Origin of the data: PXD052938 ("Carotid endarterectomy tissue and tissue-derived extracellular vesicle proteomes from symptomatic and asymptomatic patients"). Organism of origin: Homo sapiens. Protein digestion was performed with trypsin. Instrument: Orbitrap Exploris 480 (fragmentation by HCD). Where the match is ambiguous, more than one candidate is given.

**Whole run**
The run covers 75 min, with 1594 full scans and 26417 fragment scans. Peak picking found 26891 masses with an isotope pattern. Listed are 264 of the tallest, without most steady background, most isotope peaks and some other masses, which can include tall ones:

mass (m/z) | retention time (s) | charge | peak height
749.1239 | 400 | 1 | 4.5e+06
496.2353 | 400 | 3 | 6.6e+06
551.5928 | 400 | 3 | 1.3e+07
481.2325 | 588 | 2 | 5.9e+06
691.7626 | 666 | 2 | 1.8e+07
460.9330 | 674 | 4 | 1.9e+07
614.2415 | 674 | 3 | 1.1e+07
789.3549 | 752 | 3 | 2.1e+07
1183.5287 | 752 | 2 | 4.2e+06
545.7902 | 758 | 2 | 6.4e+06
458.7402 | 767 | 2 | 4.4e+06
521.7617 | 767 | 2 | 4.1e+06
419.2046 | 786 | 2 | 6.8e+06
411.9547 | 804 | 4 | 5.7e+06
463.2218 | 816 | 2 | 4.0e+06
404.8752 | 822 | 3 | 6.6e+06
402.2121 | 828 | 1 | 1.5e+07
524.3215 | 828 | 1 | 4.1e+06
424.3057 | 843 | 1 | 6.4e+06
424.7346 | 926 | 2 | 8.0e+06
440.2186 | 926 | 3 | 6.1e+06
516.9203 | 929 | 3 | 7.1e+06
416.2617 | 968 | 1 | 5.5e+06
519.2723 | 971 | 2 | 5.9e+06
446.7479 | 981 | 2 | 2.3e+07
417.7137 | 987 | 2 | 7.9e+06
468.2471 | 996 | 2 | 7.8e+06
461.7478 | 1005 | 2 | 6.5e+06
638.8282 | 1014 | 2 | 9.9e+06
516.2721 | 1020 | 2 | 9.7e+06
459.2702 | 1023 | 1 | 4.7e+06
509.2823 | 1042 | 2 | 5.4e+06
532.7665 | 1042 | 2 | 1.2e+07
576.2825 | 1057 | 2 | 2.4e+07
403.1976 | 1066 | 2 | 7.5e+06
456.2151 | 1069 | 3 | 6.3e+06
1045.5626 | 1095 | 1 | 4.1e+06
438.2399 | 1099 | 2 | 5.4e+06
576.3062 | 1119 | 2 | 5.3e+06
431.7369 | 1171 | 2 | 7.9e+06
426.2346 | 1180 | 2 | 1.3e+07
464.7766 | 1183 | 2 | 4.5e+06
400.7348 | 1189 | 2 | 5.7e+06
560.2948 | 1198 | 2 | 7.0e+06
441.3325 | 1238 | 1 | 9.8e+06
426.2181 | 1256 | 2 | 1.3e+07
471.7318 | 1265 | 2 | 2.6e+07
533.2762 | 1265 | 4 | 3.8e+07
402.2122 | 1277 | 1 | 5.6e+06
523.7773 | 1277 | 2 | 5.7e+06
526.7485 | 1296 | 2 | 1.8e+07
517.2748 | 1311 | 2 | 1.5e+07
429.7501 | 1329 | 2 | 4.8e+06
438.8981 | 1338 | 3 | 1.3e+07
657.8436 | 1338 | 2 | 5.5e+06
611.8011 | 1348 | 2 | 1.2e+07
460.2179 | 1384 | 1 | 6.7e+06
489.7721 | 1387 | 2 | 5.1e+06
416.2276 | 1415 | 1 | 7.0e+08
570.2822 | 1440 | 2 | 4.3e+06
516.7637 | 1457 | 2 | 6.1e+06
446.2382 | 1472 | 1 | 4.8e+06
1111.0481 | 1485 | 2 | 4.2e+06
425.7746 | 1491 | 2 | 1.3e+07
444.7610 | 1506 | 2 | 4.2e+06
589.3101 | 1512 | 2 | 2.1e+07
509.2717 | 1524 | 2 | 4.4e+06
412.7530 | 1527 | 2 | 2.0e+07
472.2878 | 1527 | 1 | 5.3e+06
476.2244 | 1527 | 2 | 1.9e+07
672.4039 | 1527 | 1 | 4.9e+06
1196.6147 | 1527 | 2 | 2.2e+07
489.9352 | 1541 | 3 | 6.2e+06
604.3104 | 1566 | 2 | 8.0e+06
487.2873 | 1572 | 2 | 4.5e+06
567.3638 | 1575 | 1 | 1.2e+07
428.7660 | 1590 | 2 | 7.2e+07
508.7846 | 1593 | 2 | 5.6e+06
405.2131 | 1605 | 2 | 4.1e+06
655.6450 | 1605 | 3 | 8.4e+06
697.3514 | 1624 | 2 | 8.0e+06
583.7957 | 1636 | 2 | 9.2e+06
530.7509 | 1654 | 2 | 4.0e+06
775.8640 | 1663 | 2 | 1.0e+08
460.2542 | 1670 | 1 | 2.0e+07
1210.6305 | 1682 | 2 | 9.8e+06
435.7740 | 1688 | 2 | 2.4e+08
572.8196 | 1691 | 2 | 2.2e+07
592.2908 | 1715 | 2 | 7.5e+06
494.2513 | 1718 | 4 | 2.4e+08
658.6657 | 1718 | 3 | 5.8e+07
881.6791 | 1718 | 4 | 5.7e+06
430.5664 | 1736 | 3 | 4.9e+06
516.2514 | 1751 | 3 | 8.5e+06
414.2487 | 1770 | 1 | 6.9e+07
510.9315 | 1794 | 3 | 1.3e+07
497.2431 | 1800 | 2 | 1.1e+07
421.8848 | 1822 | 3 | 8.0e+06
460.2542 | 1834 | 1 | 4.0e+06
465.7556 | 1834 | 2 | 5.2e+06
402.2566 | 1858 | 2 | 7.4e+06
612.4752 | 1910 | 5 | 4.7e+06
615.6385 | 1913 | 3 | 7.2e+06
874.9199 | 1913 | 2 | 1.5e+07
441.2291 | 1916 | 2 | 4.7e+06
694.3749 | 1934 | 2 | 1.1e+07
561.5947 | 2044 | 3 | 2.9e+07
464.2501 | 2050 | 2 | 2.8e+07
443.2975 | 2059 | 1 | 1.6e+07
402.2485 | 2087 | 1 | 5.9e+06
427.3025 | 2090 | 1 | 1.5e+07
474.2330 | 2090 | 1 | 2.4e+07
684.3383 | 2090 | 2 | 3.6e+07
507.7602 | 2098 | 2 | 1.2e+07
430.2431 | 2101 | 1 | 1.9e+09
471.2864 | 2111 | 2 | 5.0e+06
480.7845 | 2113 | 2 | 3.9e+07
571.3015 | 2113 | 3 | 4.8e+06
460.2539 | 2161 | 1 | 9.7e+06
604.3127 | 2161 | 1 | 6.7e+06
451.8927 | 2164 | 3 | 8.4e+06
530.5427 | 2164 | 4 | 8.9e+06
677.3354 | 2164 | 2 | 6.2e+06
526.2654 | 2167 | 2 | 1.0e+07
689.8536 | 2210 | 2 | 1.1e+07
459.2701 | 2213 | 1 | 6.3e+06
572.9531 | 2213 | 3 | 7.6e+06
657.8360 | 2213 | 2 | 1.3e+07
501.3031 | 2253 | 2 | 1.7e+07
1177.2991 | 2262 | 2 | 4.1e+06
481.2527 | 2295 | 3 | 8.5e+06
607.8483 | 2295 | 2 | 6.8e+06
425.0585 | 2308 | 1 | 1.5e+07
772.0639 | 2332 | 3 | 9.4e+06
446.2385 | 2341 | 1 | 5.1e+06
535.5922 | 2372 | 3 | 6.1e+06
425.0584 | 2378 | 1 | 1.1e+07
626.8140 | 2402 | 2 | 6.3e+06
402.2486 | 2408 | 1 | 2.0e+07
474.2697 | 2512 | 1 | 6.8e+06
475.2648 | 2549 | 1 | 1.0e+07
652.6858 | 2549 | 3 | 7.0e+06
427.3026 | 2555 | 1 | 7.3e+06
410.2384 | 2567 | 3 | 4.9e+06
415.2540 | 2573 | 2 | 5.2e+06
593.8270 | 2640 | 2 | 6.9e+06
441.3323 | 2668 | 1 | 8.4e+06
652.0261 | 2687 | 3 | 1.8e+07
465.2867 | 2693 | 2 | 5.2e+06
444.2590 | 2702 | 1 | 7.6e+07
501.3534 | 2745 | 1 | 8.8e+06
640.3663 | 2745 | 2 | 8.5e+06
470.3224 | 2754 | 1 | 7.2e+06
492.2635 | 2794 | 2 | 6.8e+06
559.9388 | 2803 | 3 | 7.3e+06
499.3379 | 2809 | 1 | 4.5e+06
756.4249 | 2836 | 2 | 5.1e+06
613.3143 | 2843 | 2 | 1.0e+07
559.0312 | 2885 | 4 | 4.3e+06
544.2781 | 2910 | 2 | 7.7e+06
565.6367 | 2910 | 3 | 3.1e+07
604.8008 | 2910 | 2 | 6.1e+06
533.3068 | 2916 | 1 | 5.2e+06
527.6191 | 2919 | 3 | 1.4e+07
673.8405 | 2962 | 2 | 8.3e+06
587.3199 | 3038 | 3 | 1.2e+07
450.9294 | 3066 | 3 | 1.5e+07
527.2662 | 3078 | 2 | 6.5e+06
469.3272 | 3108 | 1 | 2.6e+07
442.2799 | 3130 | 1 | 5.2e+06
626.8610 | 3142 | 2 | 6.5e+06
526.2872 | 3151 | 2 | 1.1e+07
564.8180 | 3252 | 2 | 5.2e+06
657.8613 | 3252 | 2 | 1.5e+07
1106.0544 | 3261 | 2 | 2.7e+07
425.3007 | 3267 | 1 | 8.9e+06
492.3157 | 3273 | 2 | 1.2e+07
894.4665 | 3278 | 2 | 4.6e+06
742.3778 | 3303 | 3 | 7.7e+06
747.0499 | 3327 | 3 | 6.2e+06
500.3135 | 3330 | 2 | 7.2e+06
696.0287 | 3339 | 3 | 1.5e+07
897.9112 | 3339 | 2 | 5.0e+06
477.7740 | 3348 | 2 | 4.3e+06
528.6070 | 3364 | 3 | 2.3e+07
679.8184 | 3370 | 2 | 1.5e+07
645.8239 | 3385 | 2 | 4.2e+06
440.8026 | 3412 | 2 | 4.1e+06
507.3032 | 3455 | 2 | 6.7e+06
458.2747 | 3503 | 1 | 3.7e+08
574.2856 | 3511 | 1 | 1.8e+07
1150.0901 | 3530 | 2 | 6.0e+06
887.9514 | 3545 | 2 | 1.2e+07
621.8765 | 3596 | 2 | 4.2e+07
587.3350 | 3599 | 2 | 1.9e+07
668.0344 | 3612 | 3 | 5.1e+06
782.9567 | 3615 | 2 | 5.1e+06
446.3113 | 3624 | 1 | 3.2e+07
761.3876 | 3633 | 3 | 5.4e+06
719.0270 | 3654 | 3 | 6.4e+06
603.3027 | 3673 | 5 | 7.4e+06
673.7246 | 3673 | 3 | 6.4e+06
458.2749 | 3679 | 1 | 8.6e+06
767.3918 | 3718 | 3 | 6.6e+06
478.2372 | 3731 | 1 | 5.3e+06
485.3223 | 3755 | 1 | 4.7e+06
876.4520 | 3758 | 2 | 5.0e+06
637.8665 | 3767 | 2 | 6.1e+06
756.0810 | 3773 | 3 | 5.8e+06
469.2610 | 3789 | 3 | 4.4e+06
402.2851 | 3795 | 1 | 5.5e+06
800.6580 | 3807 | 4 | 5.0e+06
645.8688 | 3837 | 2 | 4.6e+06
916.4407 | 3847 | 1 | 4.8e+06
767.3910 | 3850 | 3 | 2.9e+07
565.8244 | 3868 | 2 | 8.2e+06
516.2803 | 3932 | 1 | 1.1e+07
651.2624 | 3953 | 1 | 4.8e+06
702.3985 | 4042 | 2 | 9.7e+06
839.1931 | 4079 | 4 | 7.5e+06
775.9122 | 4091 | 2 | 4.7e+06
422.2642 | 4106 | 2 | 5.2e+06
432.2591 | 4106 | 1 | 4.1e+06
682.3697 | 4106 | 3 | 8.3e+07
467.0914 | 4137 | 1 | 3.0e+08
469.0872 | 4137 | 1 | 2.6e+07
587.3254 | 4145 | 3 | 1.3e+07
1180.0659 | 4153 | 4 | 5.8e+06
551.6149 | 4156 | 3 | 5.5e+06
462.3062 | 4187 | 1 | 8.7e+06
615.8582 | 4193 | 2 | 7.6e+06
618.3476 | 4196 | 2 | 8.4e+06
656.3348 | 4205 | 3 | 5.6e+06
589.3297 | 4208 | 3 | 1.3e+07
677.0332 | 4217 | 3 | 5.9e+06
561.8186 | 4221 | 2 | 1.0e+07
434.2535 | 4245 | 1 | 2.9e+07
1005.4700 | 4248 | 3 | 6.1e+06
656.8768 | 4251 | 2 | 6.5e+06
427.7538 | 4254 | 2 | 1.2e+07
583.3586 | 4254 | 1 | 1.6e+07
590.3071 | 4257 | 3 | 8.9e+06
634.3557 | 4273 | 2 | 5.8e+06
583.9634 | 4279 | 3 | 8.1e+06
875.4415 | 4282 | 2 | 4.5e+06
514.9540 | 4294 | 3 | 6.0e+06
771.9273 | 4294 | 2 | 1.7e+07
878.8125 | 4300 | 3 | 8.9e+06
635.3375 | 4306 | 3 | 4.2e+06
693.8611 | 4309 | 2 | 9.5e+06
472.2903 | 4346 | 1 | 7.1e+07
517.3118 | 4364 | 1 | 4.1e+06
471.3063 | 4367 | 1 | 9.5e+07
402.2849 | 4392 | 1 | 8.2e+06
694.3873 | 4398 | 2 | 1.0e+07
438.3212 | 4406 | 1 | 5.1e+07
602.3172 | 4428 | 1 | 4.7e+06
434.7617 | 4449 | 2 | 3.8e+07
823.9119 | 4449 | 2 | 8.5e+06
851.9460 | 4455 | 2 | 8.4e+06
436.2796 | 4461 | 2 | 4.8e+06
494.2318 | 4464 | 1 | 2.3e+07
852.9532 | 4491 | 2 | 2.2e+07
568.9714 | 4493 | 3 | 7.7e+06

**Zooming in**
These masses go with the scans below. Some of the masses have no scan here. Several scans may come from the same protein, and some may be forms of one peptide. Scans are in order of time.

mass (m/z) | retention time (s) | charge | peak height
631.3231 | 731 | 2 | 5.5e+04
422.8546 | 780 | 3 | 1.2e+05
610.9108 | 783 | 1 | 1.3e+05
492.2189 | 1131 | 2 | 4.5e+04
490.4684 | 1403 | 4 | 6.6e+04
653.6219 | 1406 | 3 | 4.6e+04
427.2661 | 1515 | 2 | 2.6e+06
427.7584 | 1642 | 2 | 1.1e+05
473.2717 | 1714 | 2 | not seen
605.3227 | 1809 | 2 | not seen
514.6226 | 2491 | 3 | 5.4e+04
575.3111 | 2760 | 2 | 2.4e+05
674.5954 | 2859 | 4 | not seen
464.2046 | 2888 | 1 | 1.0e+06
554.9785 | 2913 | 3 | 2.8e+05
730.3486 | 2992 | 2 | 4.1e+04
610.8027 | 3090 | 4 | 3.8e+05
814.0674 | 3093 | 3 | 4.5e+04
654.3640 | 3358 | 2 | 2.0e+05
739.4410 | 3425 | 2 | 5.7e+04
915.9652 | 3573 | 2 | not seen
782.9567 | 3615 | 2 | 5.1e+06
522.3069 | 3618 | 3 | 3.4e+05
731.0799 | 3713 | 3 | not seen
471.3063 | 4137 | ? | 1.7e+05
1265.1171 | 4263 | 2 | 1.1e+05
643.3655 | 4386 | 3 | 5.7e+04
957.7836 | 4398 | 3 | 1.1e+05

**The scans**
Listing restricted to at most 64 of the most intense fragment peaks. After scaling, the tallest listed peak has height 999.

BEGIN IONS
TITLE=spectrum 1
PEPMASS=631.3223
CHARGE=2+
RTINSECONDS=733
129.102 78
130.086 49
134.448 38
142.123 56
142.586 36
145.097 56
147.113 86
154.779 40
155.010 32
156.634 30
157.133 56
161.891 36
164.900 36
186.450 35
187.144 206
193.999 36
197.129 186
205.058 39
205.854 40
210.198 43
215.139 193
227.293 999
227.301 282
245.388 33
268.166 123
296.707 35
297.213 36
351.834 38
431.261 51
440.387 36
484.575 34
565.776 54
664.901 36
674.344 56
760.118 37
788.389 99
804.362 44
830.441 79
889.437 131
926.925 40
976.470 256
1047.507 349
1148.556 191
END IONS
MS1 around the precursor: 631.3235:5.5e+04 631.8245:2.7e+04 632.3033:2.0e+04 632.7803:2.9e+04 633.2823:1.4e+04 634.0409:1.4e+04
Candidate: ITASTNNEGNLK
ID confidence: 99%
Could also be: none
Protein: Apolipoprotein B-100 (APOB, P04114)
Assignments: 129.102 = y1-H2O, 130.086 = y1-NH3, 147.113 = y1, 187.144 = a2, 197.129 = b2-H2O, 215.139 = b2, 268.166 = b3-H2O, 431.261 = y4, 565.776 = y11-H2O²⁺, 674.344 = y6, 788.389 = y7, 889.437 = y8, 976.470 = y9, 1047.507 = y10, 1148.556 = y11

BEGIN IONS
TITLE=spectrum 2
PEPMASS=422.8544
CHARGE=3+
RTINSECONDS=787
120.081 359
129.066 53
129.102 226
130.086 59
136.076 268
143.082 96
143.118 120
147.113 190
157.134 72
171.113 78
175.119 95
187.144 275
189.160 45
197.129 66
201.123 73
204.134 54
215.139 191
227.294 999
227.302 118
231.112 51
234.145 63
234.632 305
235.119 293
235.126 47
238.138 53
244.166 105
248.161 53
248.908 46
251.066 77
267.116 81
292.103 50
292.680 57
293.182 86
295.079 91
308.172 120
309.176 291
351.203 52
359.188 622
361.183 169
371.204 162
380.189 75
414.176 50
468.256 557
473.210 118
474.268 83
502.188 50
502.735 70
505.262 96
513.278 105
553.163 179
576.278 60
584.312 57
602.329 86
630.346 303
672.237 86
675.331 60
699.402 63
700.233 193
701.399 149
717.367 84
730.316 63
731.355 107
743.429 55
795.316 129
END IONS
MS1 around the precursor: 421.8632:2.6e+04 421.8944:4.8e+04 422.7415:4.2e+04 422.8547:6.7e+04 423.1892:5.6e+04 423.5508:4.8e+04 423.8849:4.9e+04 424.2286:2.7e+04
Candidate: M[+15.9949]M[+15.9949]EEFVPHSK
ID confidence: 99%
Could also be: none
Protein: Nck-associated protein 1 (NCKAP1, Q9Y2A7)
Assignments: 120.081 = immonium F, 129.102 = y1-H2O, 130.086 = y1-NH3, 147.113 = y1, 234.145 = y2, 234.632 = y4²⁺, 295.079 = b2, 371.204 = y3, 468.256 = y4, 553.163 = b4, 672.237 = a5, 700.233 = b5

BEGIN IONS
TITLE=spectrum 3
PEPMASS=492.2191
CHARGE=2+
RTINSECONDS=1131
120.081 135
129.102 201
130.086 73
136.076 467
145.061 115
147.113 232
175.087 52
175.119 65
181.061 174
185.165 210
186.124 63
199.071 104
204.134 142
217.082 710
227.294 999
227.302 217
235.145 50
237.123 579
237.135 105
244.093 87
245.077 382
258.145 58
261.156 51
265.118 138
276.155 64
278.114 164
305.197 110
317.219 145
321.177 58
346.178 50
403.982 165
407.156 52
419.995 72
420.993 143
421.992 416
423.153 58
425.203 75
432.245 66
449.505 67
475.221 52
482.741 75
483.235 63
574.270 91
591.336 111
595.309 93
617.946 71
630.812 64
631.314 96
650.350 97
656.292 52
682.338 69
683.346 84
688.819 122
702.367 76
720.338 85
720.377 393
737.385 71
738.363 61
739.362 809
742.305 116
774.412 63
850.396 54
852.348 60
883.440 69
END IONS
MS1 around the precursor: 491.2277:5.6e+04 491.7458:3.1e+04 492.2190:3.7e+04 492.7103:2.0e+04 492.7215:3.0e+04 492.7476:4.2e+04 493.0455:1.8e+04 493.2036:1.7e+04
Candidate: DEGSYDLGK
ID confidence: 99%
Could also be: none
Protein: Syndecan-4 (SDC4, P31431)
Assignments: 129.102 = y1-H2O, 130.086 = y1-NH3, 136.076 = immonium Y, 147.113 = y1, 186.124 = y2-H2O, 204.134 = y2, 217.082 = a2, 245.077 = b2, 317.219 = y3, 423.153 = internal GSYD, 432.245 = y4, 595.309 = y5, 682.338 = y6, 739.362 = y7, 850.396 = y8-H2O

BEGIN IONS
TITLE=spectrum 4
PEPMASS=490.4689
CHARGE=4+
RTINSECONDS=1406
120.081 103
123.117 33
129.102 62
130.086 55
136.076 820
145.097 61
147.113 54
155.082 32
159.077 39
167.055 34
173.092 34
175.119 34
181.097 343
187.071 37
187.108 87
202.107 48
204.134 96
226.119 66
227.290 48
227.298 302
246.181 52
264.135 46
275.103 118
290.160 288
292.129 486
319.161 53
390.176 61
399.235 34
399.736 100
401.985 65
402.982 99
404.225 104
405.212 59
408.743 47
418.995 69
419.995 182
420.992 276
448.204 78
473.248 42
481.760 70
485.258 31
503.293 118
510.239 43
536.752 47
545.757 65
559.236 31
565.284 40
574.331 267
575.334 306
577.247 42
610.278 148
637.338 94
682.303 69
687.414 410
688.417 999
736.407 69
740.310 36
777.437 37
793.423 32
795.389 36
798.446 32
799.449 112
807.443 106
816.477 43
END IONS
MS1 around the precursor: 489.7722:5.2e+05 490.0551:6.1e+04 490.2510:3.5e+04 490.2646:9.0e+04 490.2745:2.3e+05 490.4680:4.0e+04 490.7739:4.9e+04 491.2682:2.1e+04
Candidate: GTFAHRDFSAEYEEDGK
ID confidence: 99%
Could also be: none
Protein: Apolipoprotein B-100 (APOB, P04114)
Assignments: 120.081 = immonium F, 129.102 = y1-H2O, 130.086 = y1-NH3, 136.076 = immonium Y, 147.113 = y1, 159.077 = b2, 187.108 = y2-NH3, 204.134 = y2, 319.161 = y3, 448.204 = y4, 510.239 = b9²⁺, 536.752 = b10-H2O²⁺, 545.757 = b10²⁺, 559.236 = y5-H2O, 577.247 = y5, 610.278 = b11²⁺, 740.310 = y6
Apparently also in the isolation window: YQLAVTQR, 2+, precursor 489.77. Ions: 175.119 = y1, 292.129 = b2, 404.225 = y3, 405.212 = b3, 503.293 = y4, 574.331 = y5, 687.414 = y6

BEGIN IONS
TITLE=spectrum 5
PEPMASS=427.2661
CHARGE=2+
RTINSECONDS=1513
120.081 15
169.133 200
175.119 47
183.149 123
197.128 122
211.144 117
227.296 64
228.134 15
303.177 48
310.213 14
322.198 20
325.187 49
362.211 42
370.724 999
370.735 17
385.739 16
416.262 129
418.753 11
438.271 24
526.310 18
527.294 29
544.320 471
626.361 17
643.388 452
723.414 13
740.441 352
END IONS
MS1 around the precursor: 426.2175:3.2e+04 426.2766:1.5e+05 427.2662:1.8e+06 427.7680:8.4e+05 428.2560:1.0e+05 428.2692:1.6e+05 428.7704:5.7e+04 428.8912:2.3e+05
Candidate: LPVQLQR
ID confidence: 85%
Could also be: IPVQLQR [15%]
The I/L forms fit the peaks equally well.
Protein: Stomatin (STOM, P27105) (or a close relative)
Assignments for the leading candidate: 169.133 = internal PV-CO, 175.119 = y1, 183.149 = a2, 197.128 = internal PV, 211.144 = b2, 228.134 = internal VQ, 303.177 = y2, 310.213 = b3, 322.198 = y5²⁺, 325.187 = internal PVQ, 362.211 = y6-NH3²⁺, 370.724 = y6²⁺, 416.262 = y3, 418.753 = prec-NH3²⁺, 438.271 = b4, 526.310 = y4-H2O, 527.294 = y4-NH3, 544.320 = y4, 626.361 = y5-NH3, 643.388 = y5, 723.414 = y6-NH3, 740.441 = y6

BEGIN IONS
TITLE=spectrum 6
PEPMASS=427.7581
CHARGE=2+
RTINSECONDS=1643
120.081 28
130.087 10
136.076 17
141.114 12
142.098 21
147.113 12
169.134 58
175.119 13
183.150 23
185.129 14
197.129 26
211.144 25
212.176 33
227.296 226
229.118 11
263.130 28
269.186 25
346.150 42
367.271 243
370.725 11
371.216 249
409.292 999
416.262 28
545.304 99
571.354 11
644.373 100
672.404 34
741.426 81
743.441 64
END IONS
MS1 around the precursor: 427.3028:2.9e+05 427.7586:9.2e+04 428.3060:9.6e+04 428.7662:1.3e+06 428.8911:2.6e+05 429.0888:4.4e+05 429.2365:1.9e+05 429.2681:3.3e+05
Compared with scan 5, the neutral mass is about 0.98 Da heavier. Shared peaks include scan 5's b2, y1 and y3. Moved by the same mass, divided by the ion's charge: that scan's y4 to 545.304, y5 to 644.373, y6 to 741.426, y6²⁺ to 371.216.
Candidate: LPVQ[+0.9840]LQR
ID confidence: 95%
Could also be: none
Protein: Stomatin (STOM, P27105) (or a close relative)
Assignments: 175.119 = y1, 183.150 = a2, 211.144 = b2, 371.216 = y6²⁺, 416.262 = y3, 545.304 = y4, 644.373 = y5, 741.426 = y6

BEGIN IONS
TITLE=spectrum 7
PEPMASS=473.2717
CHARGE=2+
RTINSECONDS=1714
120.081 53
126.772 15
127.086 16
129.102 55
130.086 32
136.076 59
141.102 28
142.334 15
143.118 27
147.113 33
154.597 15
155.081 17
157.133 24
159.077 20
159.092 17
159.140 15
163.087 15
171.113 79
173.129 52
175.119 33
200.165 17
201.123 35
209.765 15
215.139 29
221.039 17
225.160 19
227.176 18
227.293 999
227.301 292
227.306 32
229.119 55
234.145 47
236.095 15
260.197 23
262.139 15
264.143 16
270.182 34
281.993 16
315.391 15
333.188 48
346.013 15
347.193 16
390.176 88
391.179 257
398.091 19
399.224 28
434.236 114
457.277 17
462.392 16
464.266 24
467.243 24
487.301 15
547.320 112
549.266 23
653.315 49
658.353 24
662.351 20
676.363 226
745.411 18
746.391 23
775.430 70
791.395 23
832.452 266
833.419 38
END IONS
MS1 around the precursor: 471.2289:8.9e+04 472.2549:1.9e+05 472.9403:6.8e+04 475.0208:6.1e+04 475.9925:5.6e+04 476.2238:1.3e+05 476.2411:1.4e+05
Candidate: IGVELTGRT
ID confidence: 99%
Could also be: none
Protein: Apolipoprotein B-100 (APOB, P04114)
Assignments: 143.118 = a2, 171.113 = b2, 270.182 = b3, 333.188 = y3, 399.224 = b4, 434.236 = y4, 464.266 = prec-H2O²⁺, 547.320 = y5, 658.353 = y6-H2O, 676.363 = y6, 775.430 = y7, 832.452 = y8

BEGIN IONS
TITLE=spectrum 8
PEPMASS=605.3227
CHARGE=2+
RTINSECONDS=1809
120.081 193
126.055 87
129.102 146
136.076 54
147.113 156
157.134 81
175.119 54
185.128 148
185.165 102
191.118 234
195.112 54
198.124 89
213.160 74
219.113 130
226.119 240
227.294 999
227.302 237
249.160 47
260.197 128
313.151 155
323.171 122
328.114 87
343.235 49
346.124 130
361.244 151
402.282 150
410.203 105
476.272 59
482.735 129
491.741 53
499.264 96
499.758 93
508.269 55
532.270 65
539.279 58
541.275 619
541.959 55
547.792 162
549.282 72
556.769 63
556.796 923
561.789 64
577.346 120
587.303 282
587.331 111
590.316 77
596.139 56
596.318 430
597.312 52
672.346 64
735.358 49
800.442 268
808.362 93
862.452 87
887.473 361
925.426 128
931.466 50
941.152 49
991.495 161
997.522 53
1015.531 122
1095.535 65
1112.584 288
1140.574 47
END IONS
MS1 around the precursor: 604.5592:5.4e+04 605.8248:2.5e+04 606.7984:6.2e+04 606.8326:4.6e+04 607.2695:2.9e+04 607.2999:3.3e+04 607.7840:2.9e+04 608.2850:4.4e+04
Candidate: PPQSPWDRVK
ID confidence: 99%
Could also be: none
Protein: Apolipoprotein A-I (APOA1, P02647)
Assignments: 129.102 = y1-H2O, 147.113 = y1, 195.112 = b2, 313.151 = internal PQS, 323.171 = b3, 402.282 = y3, 410.203 = b4, 482.735 = b8²⁺, 499.264 = y8-H2O²⁺, 499.758 = y8-NH3²⁺, 508.269 = y8²⁺, 532.270 = b9²⁺, 547.792 = y9-H2O²⁺, 556.796 = y9²⁺, 596.318 = prec-H2O²⁺, 800.442 = y6, 808.362 = b7, 887.473 = y7, 997.522 = y8-H2O, 1015.531 = y8, 1112.584 = y9

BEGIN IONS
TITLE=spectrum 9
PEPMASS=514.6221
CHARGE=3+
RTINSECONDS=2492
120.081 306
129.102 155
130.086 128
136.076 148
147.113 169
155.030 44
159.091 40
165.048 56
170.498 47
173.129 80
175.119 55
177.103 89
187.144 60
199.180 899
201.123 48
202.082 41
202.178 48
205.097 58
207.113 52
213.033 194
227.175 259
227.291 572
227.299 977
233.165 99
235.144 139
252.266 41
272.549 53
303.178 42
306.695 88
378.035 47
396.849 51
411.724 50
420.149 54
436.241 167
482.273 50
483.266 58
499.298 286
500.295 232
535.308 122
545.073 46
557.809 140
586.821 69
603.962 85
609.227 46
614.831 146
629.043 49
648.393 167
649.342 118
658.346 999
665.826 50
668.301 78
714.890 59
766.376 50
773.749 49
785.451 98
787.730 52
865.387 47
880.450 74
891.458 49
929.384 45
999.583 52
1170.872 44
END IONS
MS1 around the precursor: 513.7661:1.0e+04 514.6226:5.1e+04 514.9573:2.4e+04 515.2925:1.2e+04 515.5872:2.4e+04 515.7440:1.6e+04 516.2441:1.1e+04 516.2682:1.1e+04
Candidate: LLSGGN[+0.9840]TLHLVSTTK
ID confidence: 99%
Could also be: none
Protein: Apolipoprotein B-100 (APOB, P04114)
Assignments: 129.102 = y1-H2O, 130.086 = y1-NH3, 147.113 = y1, 173.129 = internal LS-CO, 199.180 = a2, 201.123 = internal LS, 202.082 = internal SGG, 227.175 = b2, 436.241 = y4, 500.295 = y9²⁺, 535.308 = y5, 557.809 = y10²⁺, 614.831 = y12²⁺, 648.393 = y6, 649.342 = y13-H2O²⁺, 658.346 = y13²⁺, 714.890 = y14²⁺, 785.451 = y7, 999.583 = y9

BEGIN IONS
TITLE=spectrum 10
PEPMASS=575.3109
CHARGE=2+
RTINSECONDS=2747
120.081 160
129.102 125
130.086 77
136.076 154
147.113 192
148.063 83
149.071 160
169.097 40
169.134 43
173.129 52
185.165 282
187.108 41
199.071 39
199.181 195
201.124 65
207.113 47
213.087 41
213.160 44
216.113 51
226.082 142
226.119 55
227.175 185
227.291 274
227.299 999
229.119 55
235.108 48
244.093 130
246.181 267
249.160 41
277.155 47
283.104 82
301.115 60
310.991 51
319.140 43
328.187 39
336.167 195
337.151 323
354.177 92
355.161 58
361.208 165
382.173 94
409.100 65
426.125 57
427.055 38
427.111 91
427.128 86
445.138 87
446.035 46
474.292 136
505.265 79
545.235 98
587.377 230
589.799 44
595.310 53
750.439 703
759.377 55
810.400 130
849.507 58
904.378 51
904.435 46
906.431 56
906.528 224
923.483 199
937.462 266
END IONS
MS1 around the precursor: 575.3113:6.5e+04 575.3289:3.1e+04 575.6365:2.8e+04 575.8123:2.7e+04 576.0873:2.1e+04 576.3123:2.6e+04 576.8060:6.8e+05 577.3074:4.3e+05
Candidate: ENGVYLIDVK
ID confidence: 99%
Could also be: none
Protein: Filamin-A (FLNA, P21333)
Assignments: 129.102 = y1-H2O, 130.086 = y1-NH3, 136.076 = immonium Y, 147.113 = y1, 226.082 = b2-H2O, 244.093 = b2, 246.181 = y2, 283.104 = b3-H2O, 301.115 = b3, 328.187 = internal IDV, 361.208 = y3, 382.173 = b4-H2O, 474.292 = y4, 505.265 = internal YLID, 545.235 = b5-H2O, 587.377 = y5, 750.439 = y6, 849.507 = y7, 904.435 = b8, 906.528 = y8

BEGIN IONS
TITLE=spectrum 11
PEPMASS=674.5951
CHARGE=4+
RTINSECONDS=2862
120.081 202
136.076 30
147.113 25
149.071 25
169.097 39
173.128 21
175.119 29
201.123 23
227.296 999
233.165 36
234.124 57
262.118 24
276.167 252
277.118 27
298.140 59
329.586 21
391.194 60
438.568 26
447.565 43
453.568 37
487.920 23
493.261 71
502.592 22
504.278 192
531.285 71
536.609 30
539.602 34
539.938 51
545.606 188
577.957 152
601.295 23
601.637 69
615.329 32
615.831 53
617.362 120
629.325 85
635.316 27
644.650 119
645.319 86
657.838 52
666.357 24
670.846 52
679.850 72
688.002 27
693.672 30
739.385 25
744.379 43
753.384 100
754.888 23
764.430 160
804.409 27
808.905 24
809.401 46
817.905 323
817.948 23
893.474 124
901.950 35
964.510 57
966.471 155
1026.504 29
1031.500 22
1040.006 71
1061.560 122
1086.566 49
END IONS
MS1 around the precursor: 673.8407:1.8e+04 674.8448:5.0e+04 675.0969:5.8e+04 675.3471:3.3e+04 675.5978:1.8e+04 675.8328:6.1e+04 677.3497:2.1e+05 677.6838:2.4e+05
Candidate: VRVSGQGLHEGHTFEPAEFIIDTR
ID confidence: 99%
Could also be: none
Protein: Filamin-A (FLNA, P21333)
Assignments: 120.081 = b2-NH3²⁺, 169.097 = internal PA, 175.119 = y1, 276.167 = y2, 277.118 = internal FE, 298.140 = internal EPA, 391.194 = y3, 453.568 = b13³⁺, 502.592 = b14³⁺, 504.278 = y4, 531.285 = y9²⁺, 545.606 = b15³⁺, 577.957 = b16³⁺, 601.637 = b17³⁺, 617.362 = y5, 629.325 = b12²⁺, 644.650 = b18³⁺, 670.846 = b13-H2O²⁺, 679.850 = b13²⁺, 693.672 = b19³⁺, 744.379 = b14-H2O²⁺, 753.384 = b14²⁺, 764.430 = y6, 808.905 = b15-H2O²⁺, 809.401 = b15-H2O²⁺ M+1, 817.905 = b15²⁺, 893.474 = y7, 901.950 = b17²⁺, 964.510 = y8, 966.471 = b18²⁺, 1026.504 = y18-NH3²⁺, 1031.500 = b19-NH3²⁺, 1040.006 = b19²⁺, 1061.560 = y9

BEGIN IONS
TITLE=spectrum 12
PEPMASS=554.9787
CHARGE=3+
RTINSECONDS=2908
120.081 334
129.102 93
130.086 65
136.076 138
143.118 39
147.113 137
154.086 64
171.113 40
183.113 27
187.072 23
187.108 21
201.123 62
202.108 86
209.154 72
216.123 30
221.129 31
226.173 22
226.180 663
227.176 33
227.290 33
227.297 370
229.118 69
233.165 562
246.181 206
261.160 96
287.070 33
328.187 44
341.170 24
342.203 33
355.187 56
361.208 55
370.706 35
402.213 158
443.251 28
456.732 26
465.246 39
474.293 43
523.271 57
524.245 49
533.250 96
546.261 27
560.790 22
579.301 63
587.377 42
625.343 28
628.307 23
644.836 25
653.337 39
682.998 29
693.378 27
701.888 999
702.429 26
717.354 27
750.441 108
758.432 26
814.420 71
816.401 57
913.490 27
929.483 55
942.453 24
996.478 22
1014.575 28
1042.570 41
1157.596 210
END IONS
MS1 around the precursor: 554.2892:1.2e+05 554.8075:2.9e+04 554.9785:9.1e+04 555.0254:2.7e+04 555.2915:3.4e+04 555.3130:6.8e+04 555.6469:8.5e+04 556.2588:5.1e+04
Relative to scan 10, this peptide measures about 513.31 Da heavier. Shared peaks include that scan's y1, y2, y3, y4, y5 and y6. Shifted by that mass: scan 10's b3 to 814.420 (b7 here).
Candidate: FIPRENGVYLIDVK
ID confidence: 99%
Could also be: none
Protein: Filamin-A (FLNA, P21333)
Assignments: 120.081 = immonium F, 129.102 = y1-H2O, 130.086 = y1-NH3, 136.076 = immonium Y, 147.113 = y1, 201.123 = internal ID-CO, 227.176 = internal LI, 229.118 = internal ID, 233.165 = a2, 246.181 = y2, 261.160 = b2, 328.187 = internal IDV, 342.203 = internal LID, 361.208 = y3, 474.293 = y4, 587.377 = y5, 625.343 = b5-H2O, 653.337 = internal PRENGV, 693.378 = y12-NH3²⁺, 701.888 = y12²⁺, 750.441 = y6, 758.432 = y13²⁺, 814.420 = b7, 913.490 = b8

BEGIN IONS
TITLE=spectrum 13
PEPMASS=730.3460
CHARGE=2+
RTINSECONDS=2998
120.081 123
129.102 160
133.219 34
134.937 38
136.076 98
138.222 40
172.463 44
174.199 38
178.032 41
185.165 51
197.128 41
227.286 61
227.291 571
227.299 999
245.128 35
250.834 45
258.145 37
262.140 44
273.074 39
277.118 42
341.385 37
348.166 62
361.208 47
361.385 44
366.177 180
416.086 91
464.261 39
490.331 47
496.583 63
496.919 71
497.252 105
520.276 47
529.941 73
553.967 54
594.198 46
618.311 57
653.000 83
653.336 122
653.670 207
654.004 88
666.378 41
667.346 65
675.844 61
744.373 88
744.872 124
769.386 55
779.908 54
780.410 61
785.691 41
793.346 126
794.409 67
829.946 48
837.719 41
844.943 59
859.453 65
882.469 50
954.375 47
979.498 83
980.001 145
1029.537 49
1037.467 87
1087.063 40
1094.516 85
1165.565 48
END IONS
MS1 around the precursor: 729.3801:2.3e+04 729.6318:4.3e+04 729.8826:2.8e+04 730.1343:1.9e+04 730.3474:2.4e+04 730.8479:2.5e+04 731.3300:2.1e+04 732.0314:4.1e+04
Candidate: DLHPNTDPFKFE
ID confidence: 65%
Could also be: none
Protein: Cadherin-13 (CDH13, P55290), if the peptide is right
Assignments: 120.081 = immonium F, 277.118 = y2-H2O, 348.166 = b3-H2O, 366.177 = b3, 667.346 = y5, 793.346 = b7, 1037.467 = b9, 1094.516 = y9, 1165.565 = b10

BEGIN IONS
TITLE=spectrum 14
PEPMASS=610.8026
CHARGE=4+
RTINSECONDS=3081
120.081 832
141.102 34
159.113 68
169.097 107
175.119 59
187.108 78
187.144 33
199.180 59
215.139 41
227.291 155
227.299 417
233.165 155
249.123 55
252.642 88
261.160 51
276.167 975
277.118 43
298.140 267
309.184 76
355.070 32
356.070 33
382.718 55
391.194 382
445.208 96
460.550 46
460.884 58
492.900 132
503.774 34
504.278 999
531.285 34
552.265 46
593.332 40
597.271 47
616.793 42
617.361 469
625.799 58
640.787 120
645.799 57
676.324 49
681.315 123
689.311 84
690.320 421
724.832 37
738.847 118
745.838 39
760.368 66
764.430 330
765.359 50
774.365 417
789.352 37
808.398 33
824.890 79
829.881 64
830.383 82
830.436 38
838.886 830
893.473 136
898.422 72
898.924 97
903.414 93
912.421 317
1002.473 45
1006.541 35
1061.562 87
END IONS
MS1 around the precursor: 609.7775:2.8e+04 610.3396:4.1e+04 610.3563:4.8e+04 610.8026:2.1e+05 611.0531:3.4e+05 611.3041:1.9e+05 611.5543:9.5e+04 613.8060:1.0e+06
Relative to scan 11, the neutral mass is about 255.17 Da lighter. The peaks in common include scan 11's y2, y3, y4, y5, y6, y7, y9 and y9²⁺. Shifted by that mass, divided by the ion's charge: that scan's b13²⁺ to 552.265 (b11²⁺ here), b14²⁺ to 625.799 (b12²⁺ here), b15²⁺ to 690.320 (b13²⁺ here), b15³⁺ to 460.550 (b13³⁺ here), b16³⁺ to 492.900 (b14³⁺ here).
Candidate: VSGQGLHEGHTFEPAEFIIDTR
ID confidence: 99%
Could also be: none
Protein: Filamin-A (FLNA, P21333)
Assignments: 120.081 = immonium F, 159.113 = a2, 169.097 = b2-H2O, 175.119 = y1, 187.108 = b2, 233.165 = internal FI-CO, 249.123 = internal TF, 252.642 = y4²⁺, 261.160 = internal FI, 276.167 = y2, 277.118 = internal FE, 298.140 = internal EPA, 309.184 = y5²⁺, 382.718 = y6²⁺, 391.194 = y3, 445.208 = internal FEPA, 460.550 = b13³⁺, 460.884 = b13³⁺ M+1, 492.900 = b14³⁺, 504.278 = y4, 531.285 = y9²⁺, 552.265 = b11²⁺, 616.793 = b12-H2O²⁺, 617.361 = y5, 625.799 = b12²⁺, 681.315 = b13-H2O²⁺, 690.320 = b13²⁺, 738.847 = b14²⁺, 764.430 = y6, 765.359 = b15-H2O²⁺, 774.365 = b15²⁺, 808.398 = b8, 829.881 = b16-H2O²⁺, 830.383 = b16-H2O²⁺ M+1, 838.886 = b16²⁺, 893.473 = y7, 903.414 = b17-H2O²⁺, 912.421 = b17²⁺, 1002.473 = b10, 1061.562 = y9

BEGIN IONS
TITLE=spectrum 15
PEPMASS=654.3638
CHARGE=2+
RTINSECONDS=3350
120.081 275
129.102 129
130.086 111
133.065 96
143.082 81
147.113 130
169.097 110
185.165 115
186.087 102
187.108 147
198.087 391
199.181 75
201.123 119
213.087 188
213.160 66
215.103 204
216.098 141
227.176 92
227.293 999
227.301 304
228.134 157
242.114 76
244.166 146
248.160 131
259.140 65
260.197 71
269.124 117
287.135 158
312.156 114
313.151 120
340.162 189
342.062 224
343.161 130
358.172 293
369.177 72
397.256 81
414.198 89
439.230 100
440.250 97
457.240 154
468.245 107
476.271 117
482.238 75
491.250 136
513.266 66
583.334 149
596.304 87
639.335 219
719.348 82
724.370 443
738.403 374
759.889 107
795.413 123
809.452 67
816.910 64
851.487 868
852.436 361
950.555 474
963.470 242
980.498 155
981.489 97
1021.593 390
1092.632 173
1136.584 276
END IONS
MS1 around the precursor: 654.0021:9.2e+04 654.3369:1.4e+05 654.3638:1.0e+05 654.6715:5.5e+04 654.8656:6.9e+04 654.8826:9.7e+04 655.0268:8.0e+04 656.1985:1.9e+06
Candidate: GSAAAVIVYDITK
ID confidence: 99%
Could also be: none
Protein: Ras-related protein Rab-31 (RAB31, Q13636)
Assignments: 129.102 = y1-H2O, 130.086 = y1-NH3, 147.113 = y1, 198.087 = b3-H2O, 216.098 = b3, 248.160 = y2, 259.140 = a4, 269.124 = b4-H2O, 287.135 = b4, 340.162 = b5-H2O, 358.172 = b5, 439.230 = b6-H2O, 457.240 = b6, 476.271 = y4, 491.250 = internal IVYD, 639.335 = y5, 738.403 = y6, 851.487 = y7, 950.555 = y8, 1021.593 = y9, 1092.632 = y10
Apparently also in the isolation window: VDINAPDVGVQGPDWHLK, 3+, precursor 654.00. Ions: 215.103 = b2, 260.197 = y2, 397.256 = y3, 513.266 = b5, 583.334 = y4, 795.413 = y6, 852.436 = y7, 980.498 = b10, 1136.584 = y10

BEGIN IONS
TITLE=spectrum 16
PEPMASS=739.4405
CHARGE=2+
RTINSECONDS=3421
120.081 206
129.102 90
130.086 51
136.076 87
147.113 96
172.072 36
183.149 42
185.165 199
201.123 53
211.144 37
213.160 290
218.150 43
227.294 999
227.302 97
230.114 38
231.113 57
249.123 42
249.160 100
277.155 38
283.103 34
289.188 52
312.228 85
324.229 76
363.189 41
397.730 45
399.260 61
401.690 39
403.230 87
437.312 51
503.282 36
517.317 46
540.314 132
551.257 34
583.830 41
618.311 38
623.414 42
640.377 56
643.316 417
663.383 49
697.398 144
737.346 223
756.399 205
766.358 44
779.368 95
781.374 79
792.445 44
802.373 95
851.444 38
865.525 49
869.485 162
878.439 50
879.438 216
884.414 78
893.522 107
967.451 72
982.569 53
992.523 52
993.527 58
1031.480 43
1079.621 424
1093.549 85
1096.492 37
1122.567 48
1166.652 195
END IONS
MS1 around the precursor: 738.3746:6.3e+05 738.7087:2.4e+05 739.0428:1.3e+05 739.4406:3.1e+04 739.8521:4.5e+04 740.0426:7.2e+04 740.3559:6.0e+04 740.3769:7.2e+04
Candidate: IVVSPILIPENQR
ID confidence: 99%
Could also be: none
Protein: Cadherin-13 (CDH13, P55290)
Assignments: 185.165 = a2, 213.160 = b2, 312.228 = b3, 324.229 = internal PIL, 399.260 = b4, 437.312 = internal PILI, 540.314 = y9²⁺, 583.830 = y10²⁺, 643.316 = y5, 756.399 = y6, 869.485 = y7, 982.569 = y8, 1079.621 = y9, 1166.652 = y10

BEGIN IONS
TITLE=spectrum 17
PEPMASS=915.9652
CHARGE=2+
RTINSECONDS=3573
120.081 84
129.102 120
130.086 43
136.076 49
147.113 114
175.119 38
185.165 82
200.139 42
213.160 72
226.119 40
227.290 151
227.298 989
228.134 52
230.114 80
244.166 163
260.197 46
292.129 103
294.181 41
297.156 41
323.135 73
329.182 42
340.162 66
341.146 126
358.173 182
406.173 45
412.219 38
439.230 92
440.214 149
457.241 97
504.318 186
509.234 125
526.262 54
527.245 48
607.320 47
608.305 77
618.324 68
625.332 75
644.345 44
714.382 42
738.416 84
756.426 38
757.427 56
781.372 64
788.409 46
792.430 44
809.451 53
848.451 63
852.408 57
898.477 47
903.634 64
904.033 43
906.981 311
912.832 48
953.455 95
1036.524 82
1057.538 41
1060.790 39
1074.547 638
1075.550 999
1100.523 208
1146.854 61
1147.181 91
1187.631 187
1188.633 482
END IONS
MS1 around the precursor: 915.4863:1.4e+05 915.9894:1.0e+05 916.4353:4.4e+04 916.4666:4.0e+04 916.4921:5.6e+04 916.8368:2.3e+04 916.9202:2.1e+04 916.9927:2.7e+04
Candidate: LVYQNIFTAM[+15.9949]QAM[+15.9949]IR
ID confidence: 90%
Could also be: none
Protein: Guanine nucleotide-binding protein G(q) subunit alpha (GNAQ, P50148) (or a close relative)
Assignments: 120.081 = immonium F, 136.076 = immonium Y, 175.119 = y1, 185.165 = a2, 213.160 = b2, 618.324 = b5, 714.382 = b6-NH3, 781.372 = y6, 788.409 = y7-CH4SO, 852.408 = y7, 953.455 = y8, 1036.524 = y9-CH4SO, 1100.523 = y9
Apparently also in the isolation window: QTQVSVLPEGGETPLFK, 2+, precursor 915.49. Ions: 147.113 = y1, 230.114 = b2, 294.181 = y2, 358.173 = b3, 457.241 = b4, 504.318 = y4, 756.426 = b7, 848.451 = y8, 1074.547 = y10, 1187.631 = y11

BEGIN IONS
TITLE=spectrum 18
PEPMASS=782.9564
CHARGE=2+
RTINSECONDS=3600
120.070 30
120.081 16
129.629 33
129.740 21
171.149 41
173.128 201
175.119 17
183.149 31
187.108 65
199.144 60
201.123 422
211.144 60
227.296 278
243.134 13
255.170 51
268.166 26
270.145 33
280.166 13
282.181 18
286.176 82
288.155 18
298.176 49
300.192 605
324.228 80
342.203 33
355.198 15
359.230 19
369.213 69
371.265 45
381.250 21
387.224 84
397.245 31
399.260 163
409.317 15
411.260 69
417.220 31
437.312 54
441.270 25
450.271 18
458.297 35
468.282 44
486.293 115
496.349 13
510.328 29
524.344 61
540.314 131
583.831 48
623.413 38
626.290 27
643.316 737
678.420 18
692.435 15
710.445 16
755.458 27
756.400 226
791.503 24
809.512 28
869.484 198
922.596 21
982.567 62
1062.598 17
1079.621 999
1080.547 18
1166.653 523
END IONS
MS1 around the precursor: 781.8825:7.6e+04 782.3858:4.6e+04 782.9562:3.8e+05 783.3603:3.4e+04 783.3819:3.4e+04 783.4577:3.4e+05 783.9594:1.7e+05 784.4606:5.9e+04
Relative to scan 16, this peptide measures about 87.03 Da heavier. Recurring here: scan 16's y5, y6, y7, y8, y9, y9²⁺, y10 and y10²⁺. Shifted by that mass: scan 16's b2 to 300.192 (b3 here), b3 to 399.260 (b4 here), b4 to 486.293 (b5 here).
Candidate: SIVVSPILIPENQR
ID confidence: 99%
Could also be: none
Protein: Cadherin-13 (CDH13, P55290)
Assignments: 171.149 = internal VV-CO, 173.128 = a2, 175.119 = y1, 183.149 = internal PI-CO, 187.108 = internal VS, 199.144 = internal VV, 201.123 = b2, 211.144 = internal PI, 268.166 = internal VVS-H2O, 280.166 = internal SPI-H2O, 282.181 = b3-H2O, 286.176 = internal VVS, 298.176 = internal SPI, 300.192 = b3, 324.228 = internal PIL, 371.265 = a4, 381.250 = b4-H2O, 397.245 = internal VSPI, 399.260 = b4, 411.260 = internal SPIL, 417.220 = y3, 437.312 = internal PILI, 458.297 = a5, 468.282 = b5-H2O, 486.293 = b5, 540.314 = y9²⁺, 583.831 = y10²⁺, 626.290 = y5-NH3, 643.316 = y5, 678.420 = b7-H2O, 756.400 = y6, 791.503 = b8-H2O, 809.512 = b8, 869.484 = y7, 922.596 = b9, 982.567 = y8, 1062.598 = y9-NH3, 1079.621 = y9, 1166.653 = y10

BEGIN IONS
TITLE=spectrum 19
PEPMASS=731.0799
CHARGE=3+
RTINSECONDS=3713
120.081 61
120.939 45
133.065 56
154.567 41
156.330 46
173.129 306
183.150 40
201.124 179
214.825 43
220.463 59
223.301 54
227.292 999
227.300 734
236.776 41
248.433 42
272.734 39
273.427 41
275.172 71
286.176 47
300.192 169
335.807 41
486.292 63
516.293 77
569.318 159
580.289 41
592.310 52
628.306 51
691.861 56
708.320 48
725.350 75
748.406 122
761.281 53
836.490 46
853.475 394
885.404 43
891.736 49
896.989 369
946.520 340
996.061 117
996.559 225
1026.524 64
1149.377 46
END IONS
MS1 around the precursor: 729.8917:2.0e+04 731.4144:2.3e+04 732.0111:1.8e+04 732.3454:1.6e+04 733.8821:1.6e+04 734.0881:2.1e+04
Candidate: SIVVSPILIPEN[+0.9840]QRQPFPR
ID confidence: 35%
Could also be: SIVVSPILIPENQRQ[+0.9840]PFPR [30%]; SIVVSPILIPENQ[+0.9840]RQPFPR [20%]
The doubt is over which residue is modified.
Protein: Cadherin-13 (CDH13, P55290)
Assignments for the leading candidate: 120.081 = immonium F, 173.129 = a2, 201.124 = b2, 286.176 = internal VVS, 300.192 = b3, 486.292 = b5, 516.293 = y4, 691.861 = y11²⁺, 748.406 = y12²⁺, 853.475 = y14²⁺, 896.989 = y15²⁺, 946.520 = y16²⁺, 996.061 = y17²⁺, 996.559 = y17²⁺ M+1

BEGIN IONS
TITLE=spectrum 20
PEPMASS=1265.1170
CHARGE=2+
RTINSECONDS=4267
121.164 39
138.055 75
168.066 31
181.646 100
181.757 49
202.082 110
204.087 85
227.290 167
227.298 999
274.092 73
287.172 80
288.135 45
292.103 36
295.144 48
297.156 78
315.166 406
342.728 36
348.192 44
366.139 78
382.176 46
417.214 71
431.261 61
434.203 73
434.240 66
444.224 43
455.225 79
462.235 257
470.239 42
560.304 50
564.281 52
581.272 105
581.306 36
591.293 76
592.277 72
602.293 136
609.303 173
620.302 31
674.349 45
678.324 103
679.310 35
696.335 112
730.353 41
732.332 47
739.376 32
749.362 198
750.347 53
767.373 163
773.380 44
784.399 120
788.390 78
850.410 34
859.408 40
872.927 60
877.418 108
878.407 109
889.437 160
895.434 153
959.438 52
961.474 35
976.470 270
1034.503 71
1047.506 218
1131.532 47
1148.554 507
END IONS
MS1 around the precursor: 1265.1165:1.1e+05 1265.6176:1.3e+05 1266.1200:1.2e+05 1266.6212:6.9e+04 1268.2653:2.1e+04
Compared with scan 1, this peptide measures about 1267.59 Da heavier. The peaks in common include scan 1's y4, y6, y7, y8, y9, y10 and y11.
Candidate: NSLFFSAQPFEITASTNNEGNLK
ID confidence: 99%
Could also be: none
Protein: Apolipoprotein B-100 (APOB, P04114)
Assignments: 202.082 = b2, 287.172 = a3, 295.144 = internal FF, 297.156 = b3-H2O, 315.166 = b3, 348.192 = internal SLF, 382.176 = internal FFS, 431.261 = y4, 434.203 = internal FSAQ, 434.240 = a4, 444.224 = b4-H2O, 462.235 = b4, 560.304 = y5, 581.306 = a5, 591.293 = b5-H2O, 592.277 = b5-NH3, 609.303 = b5, 674.349 = y6, 678.324 = b6-H2O, 679.310 = b6-NH3, 696.335 = b6, 739.376 = a7, 749.362 = b7-H2O, 750.347 = b7-NH3, 767.373 = b7, 788.390 = y7, 872.927 = y16-H2O²⁺, 877.418 = b8-H2O, 878.407 = b8-NH3, 889.437 = y8, 895.434 = b8, 959.438 = y9-NH3, 976.470 = y9, 1034.503 = y19²⁺, 1047.506 = y10, 1131.532 = y11-NH3, 1148.554 = y11

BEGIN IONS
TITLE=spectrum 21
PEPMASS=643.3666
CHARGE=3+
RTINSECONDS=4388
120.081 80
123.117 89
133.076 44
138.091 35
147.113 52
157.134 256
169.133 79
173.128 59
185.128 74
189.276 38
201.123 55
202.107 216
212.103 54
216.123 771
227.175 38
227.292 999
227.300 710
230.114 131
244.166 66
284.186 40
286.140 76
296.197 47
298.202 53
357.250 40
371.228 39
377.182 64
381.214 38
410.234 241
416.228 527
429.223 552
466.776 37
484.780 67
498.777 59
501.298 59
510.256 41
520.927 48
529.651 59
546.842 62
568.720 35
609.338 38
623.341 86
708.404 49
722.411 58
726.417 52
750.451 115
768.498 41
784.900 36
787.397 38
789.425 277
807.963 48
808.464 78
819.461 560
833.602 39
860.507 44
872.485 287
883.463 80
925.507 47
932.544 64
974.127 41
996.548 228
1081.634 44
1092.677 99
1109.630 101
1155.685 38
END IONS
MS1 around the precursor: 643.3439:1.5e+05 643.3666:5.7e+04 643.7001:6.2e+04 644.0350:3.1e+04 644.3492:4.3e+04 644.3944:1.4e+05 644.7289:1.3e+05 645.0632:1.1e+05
Candidate: ALEDLRQGLLPVLESFK
ID confidence: 99%
Could also be: none
Protein: Apolipoprotein A-I (APOA1, P02647)
Assignments: 120.081 = immonium F, 147.113 = y1, 157.134 = a2, 185.128 = b2, 381.214 = y3, 410.234 = y7²⁺, 466.776 = y8²⁺, 498.777 = b9²⁺, 510.256 = y4, 623.341 = y5, 722.411 = y6, 750.451 = y13²⁺, 807.963 = y14²⁺, 808.464 = y14²⁺ M+1, 819.461 = y7, 872.485 = y15²⁺, 883.463 = b8, 932.544 = y8, 996.548 = b9, 1081.634 = a10, 1109.630 = b10

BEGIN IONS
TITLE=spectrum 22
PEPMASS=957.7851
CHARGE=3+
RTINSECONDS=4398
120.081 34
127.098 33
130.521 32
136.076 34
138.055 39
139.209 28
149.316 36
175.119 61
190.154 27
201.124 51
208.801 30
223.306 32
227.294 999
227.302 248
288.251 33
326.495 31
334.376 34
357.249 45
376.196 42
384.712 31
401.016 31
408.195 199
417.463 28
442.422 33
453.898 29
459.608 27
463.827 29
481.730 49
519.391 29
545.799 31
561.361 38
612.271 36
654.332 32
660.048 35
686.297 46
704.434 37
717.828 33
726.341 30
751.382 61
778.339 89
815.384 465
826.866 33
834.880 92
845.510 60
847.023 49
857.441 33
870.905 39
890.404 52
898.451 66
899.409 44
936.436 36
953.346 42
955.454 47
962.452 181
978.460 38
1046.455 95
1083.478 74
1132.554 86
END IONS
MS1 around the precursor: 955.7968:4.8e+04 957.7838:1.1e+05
Candidate: STDFDRTLM[+15.9949]SAEANLAGLFPPNGM[+15.9949]QR
ID confidence: 90%
Could also be: none
Protein: Lysosomal acid phosphatase (ACP2, P11117)
Assignments: 120.081 = immonium F, 175.119 = y1, 376.196 = y7-CH4SO²⁺, 408.195 = y7²⁺, 481.730 = y8²⁺, 612.271 = b11-H2O²⁺, 654.332 = y6-CH4SO, 751.382 = y14²⁺, 778.339 = b14²⁺, 815.384 = y7, 834.880 = b15²⁺, 890.404 = b17-NH3²⁺, 898.451 = y8-CH4SO, 936.436 = b8, 955.454 = b18²⁺, 962.452 = y8, 1083.478 = b9, 1132.554 = y10

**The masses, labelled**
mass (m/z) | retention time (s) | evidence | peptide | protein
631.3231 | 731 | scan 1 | ITASTNNEGNLK | APOB
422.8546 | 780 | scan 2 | M[+15.9949]M[+15.9949]EEFVPHSK | NCKAP1
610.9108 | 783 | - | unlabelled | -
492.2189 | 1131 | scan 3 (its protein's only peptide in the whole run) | DEGSYDLGK | SDC4 (rests on one peptide)
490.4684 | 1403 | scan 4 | GTFAHRDFSAEYEEDGK | APOB
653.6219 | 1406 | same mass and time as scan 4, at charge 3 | GTFAHRDFSAEYEEDGK | APOB
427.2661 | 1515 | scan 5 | LPVQLQR | STOM (or a close relative)
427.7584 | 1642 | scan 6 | LPVQ[+0.9840]LQR | STOM (or a close relative)
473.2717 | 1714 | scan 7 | IGVELTGRT | APOB
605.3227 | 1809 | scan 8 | PPQSPWDRVK | APOA1
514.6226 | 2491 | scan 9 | LLSGGN[+0.9840]TLHLVSTTK | APOB
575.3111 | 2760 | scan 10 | ENGVYLIDVK | FLNA
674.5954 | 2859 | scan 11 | VRVSGQGLHEGHTFEPAEFIIDTR | FLNA
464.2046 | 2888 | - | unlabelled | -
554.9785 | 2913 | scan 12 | FIPRENGVYLIDVK | FLNA
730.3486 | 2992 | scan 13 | DLHPNTDPFKFE (uncertain) | CDH13, if the peptide is right
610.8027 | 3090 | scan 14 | VSGQGLHEGHTFEPAEFIIDTR | FLNA
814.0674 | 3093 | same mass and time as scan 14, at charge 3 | VSGQGLHEGHTFEPAEFIIDTR | FLNA
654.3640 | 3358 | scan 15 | GSAAAVIVYDITK | RAB31
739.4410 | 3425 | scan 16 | IVVSPILIPENQR | CDH13
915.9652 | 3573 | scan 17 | LVYQNIFTAM[+15.9949]QAM[+15.9949]IR | GNAQ (or a close relative)
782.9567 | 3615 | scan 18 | SIVVSPILIPENQR | CDH13
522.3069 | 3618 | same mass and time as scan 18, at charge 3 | SIVVSPILIPENQR | CDH13
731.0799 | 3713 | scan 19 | SIVVSPILIPEN[+0.9840]QRQPFPR (site uncertain) | CDH13
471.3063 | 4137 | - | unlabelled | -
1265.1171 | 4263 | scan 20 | NSLFFSAQPFEITASTNNEGNLK | APOB
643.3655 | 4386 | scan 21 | ALEDLRQGLLPVLESFK | APOA1
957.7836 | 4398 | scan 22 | STDFDRTLM[+15.9949]SAEANLAGLFPPNGM[+15.9949]QR | ACP2

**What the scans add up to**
- Scans 1, 4, 7, 9 and 20: 5 peptides of Apolipoprotein B-100 (APOB, P04114). These scans cover residues 935-949, 2005-2013, 3035-3057 and 3947-3963 of its 4563 residues.
- Scans 8 and 21: 2 peptides of Apolipoprotein A-I (APOA1, P02647). These scans cover residues 27-36 and 234-250 of its 267 residues.
- Scans 10, 11, 12 and 14: 4 peptides of Filamin-A (FLNA, P21333). These scans cover residues 2050-2073 and 2392-2405 of its 2647 residues.
- Scans 16, 18 and 19: 3 peptides of Cadherin-13 (CDH13, P55290). These scans cover residues 139-157 of its 713 residues. Scan 13 may belong here too.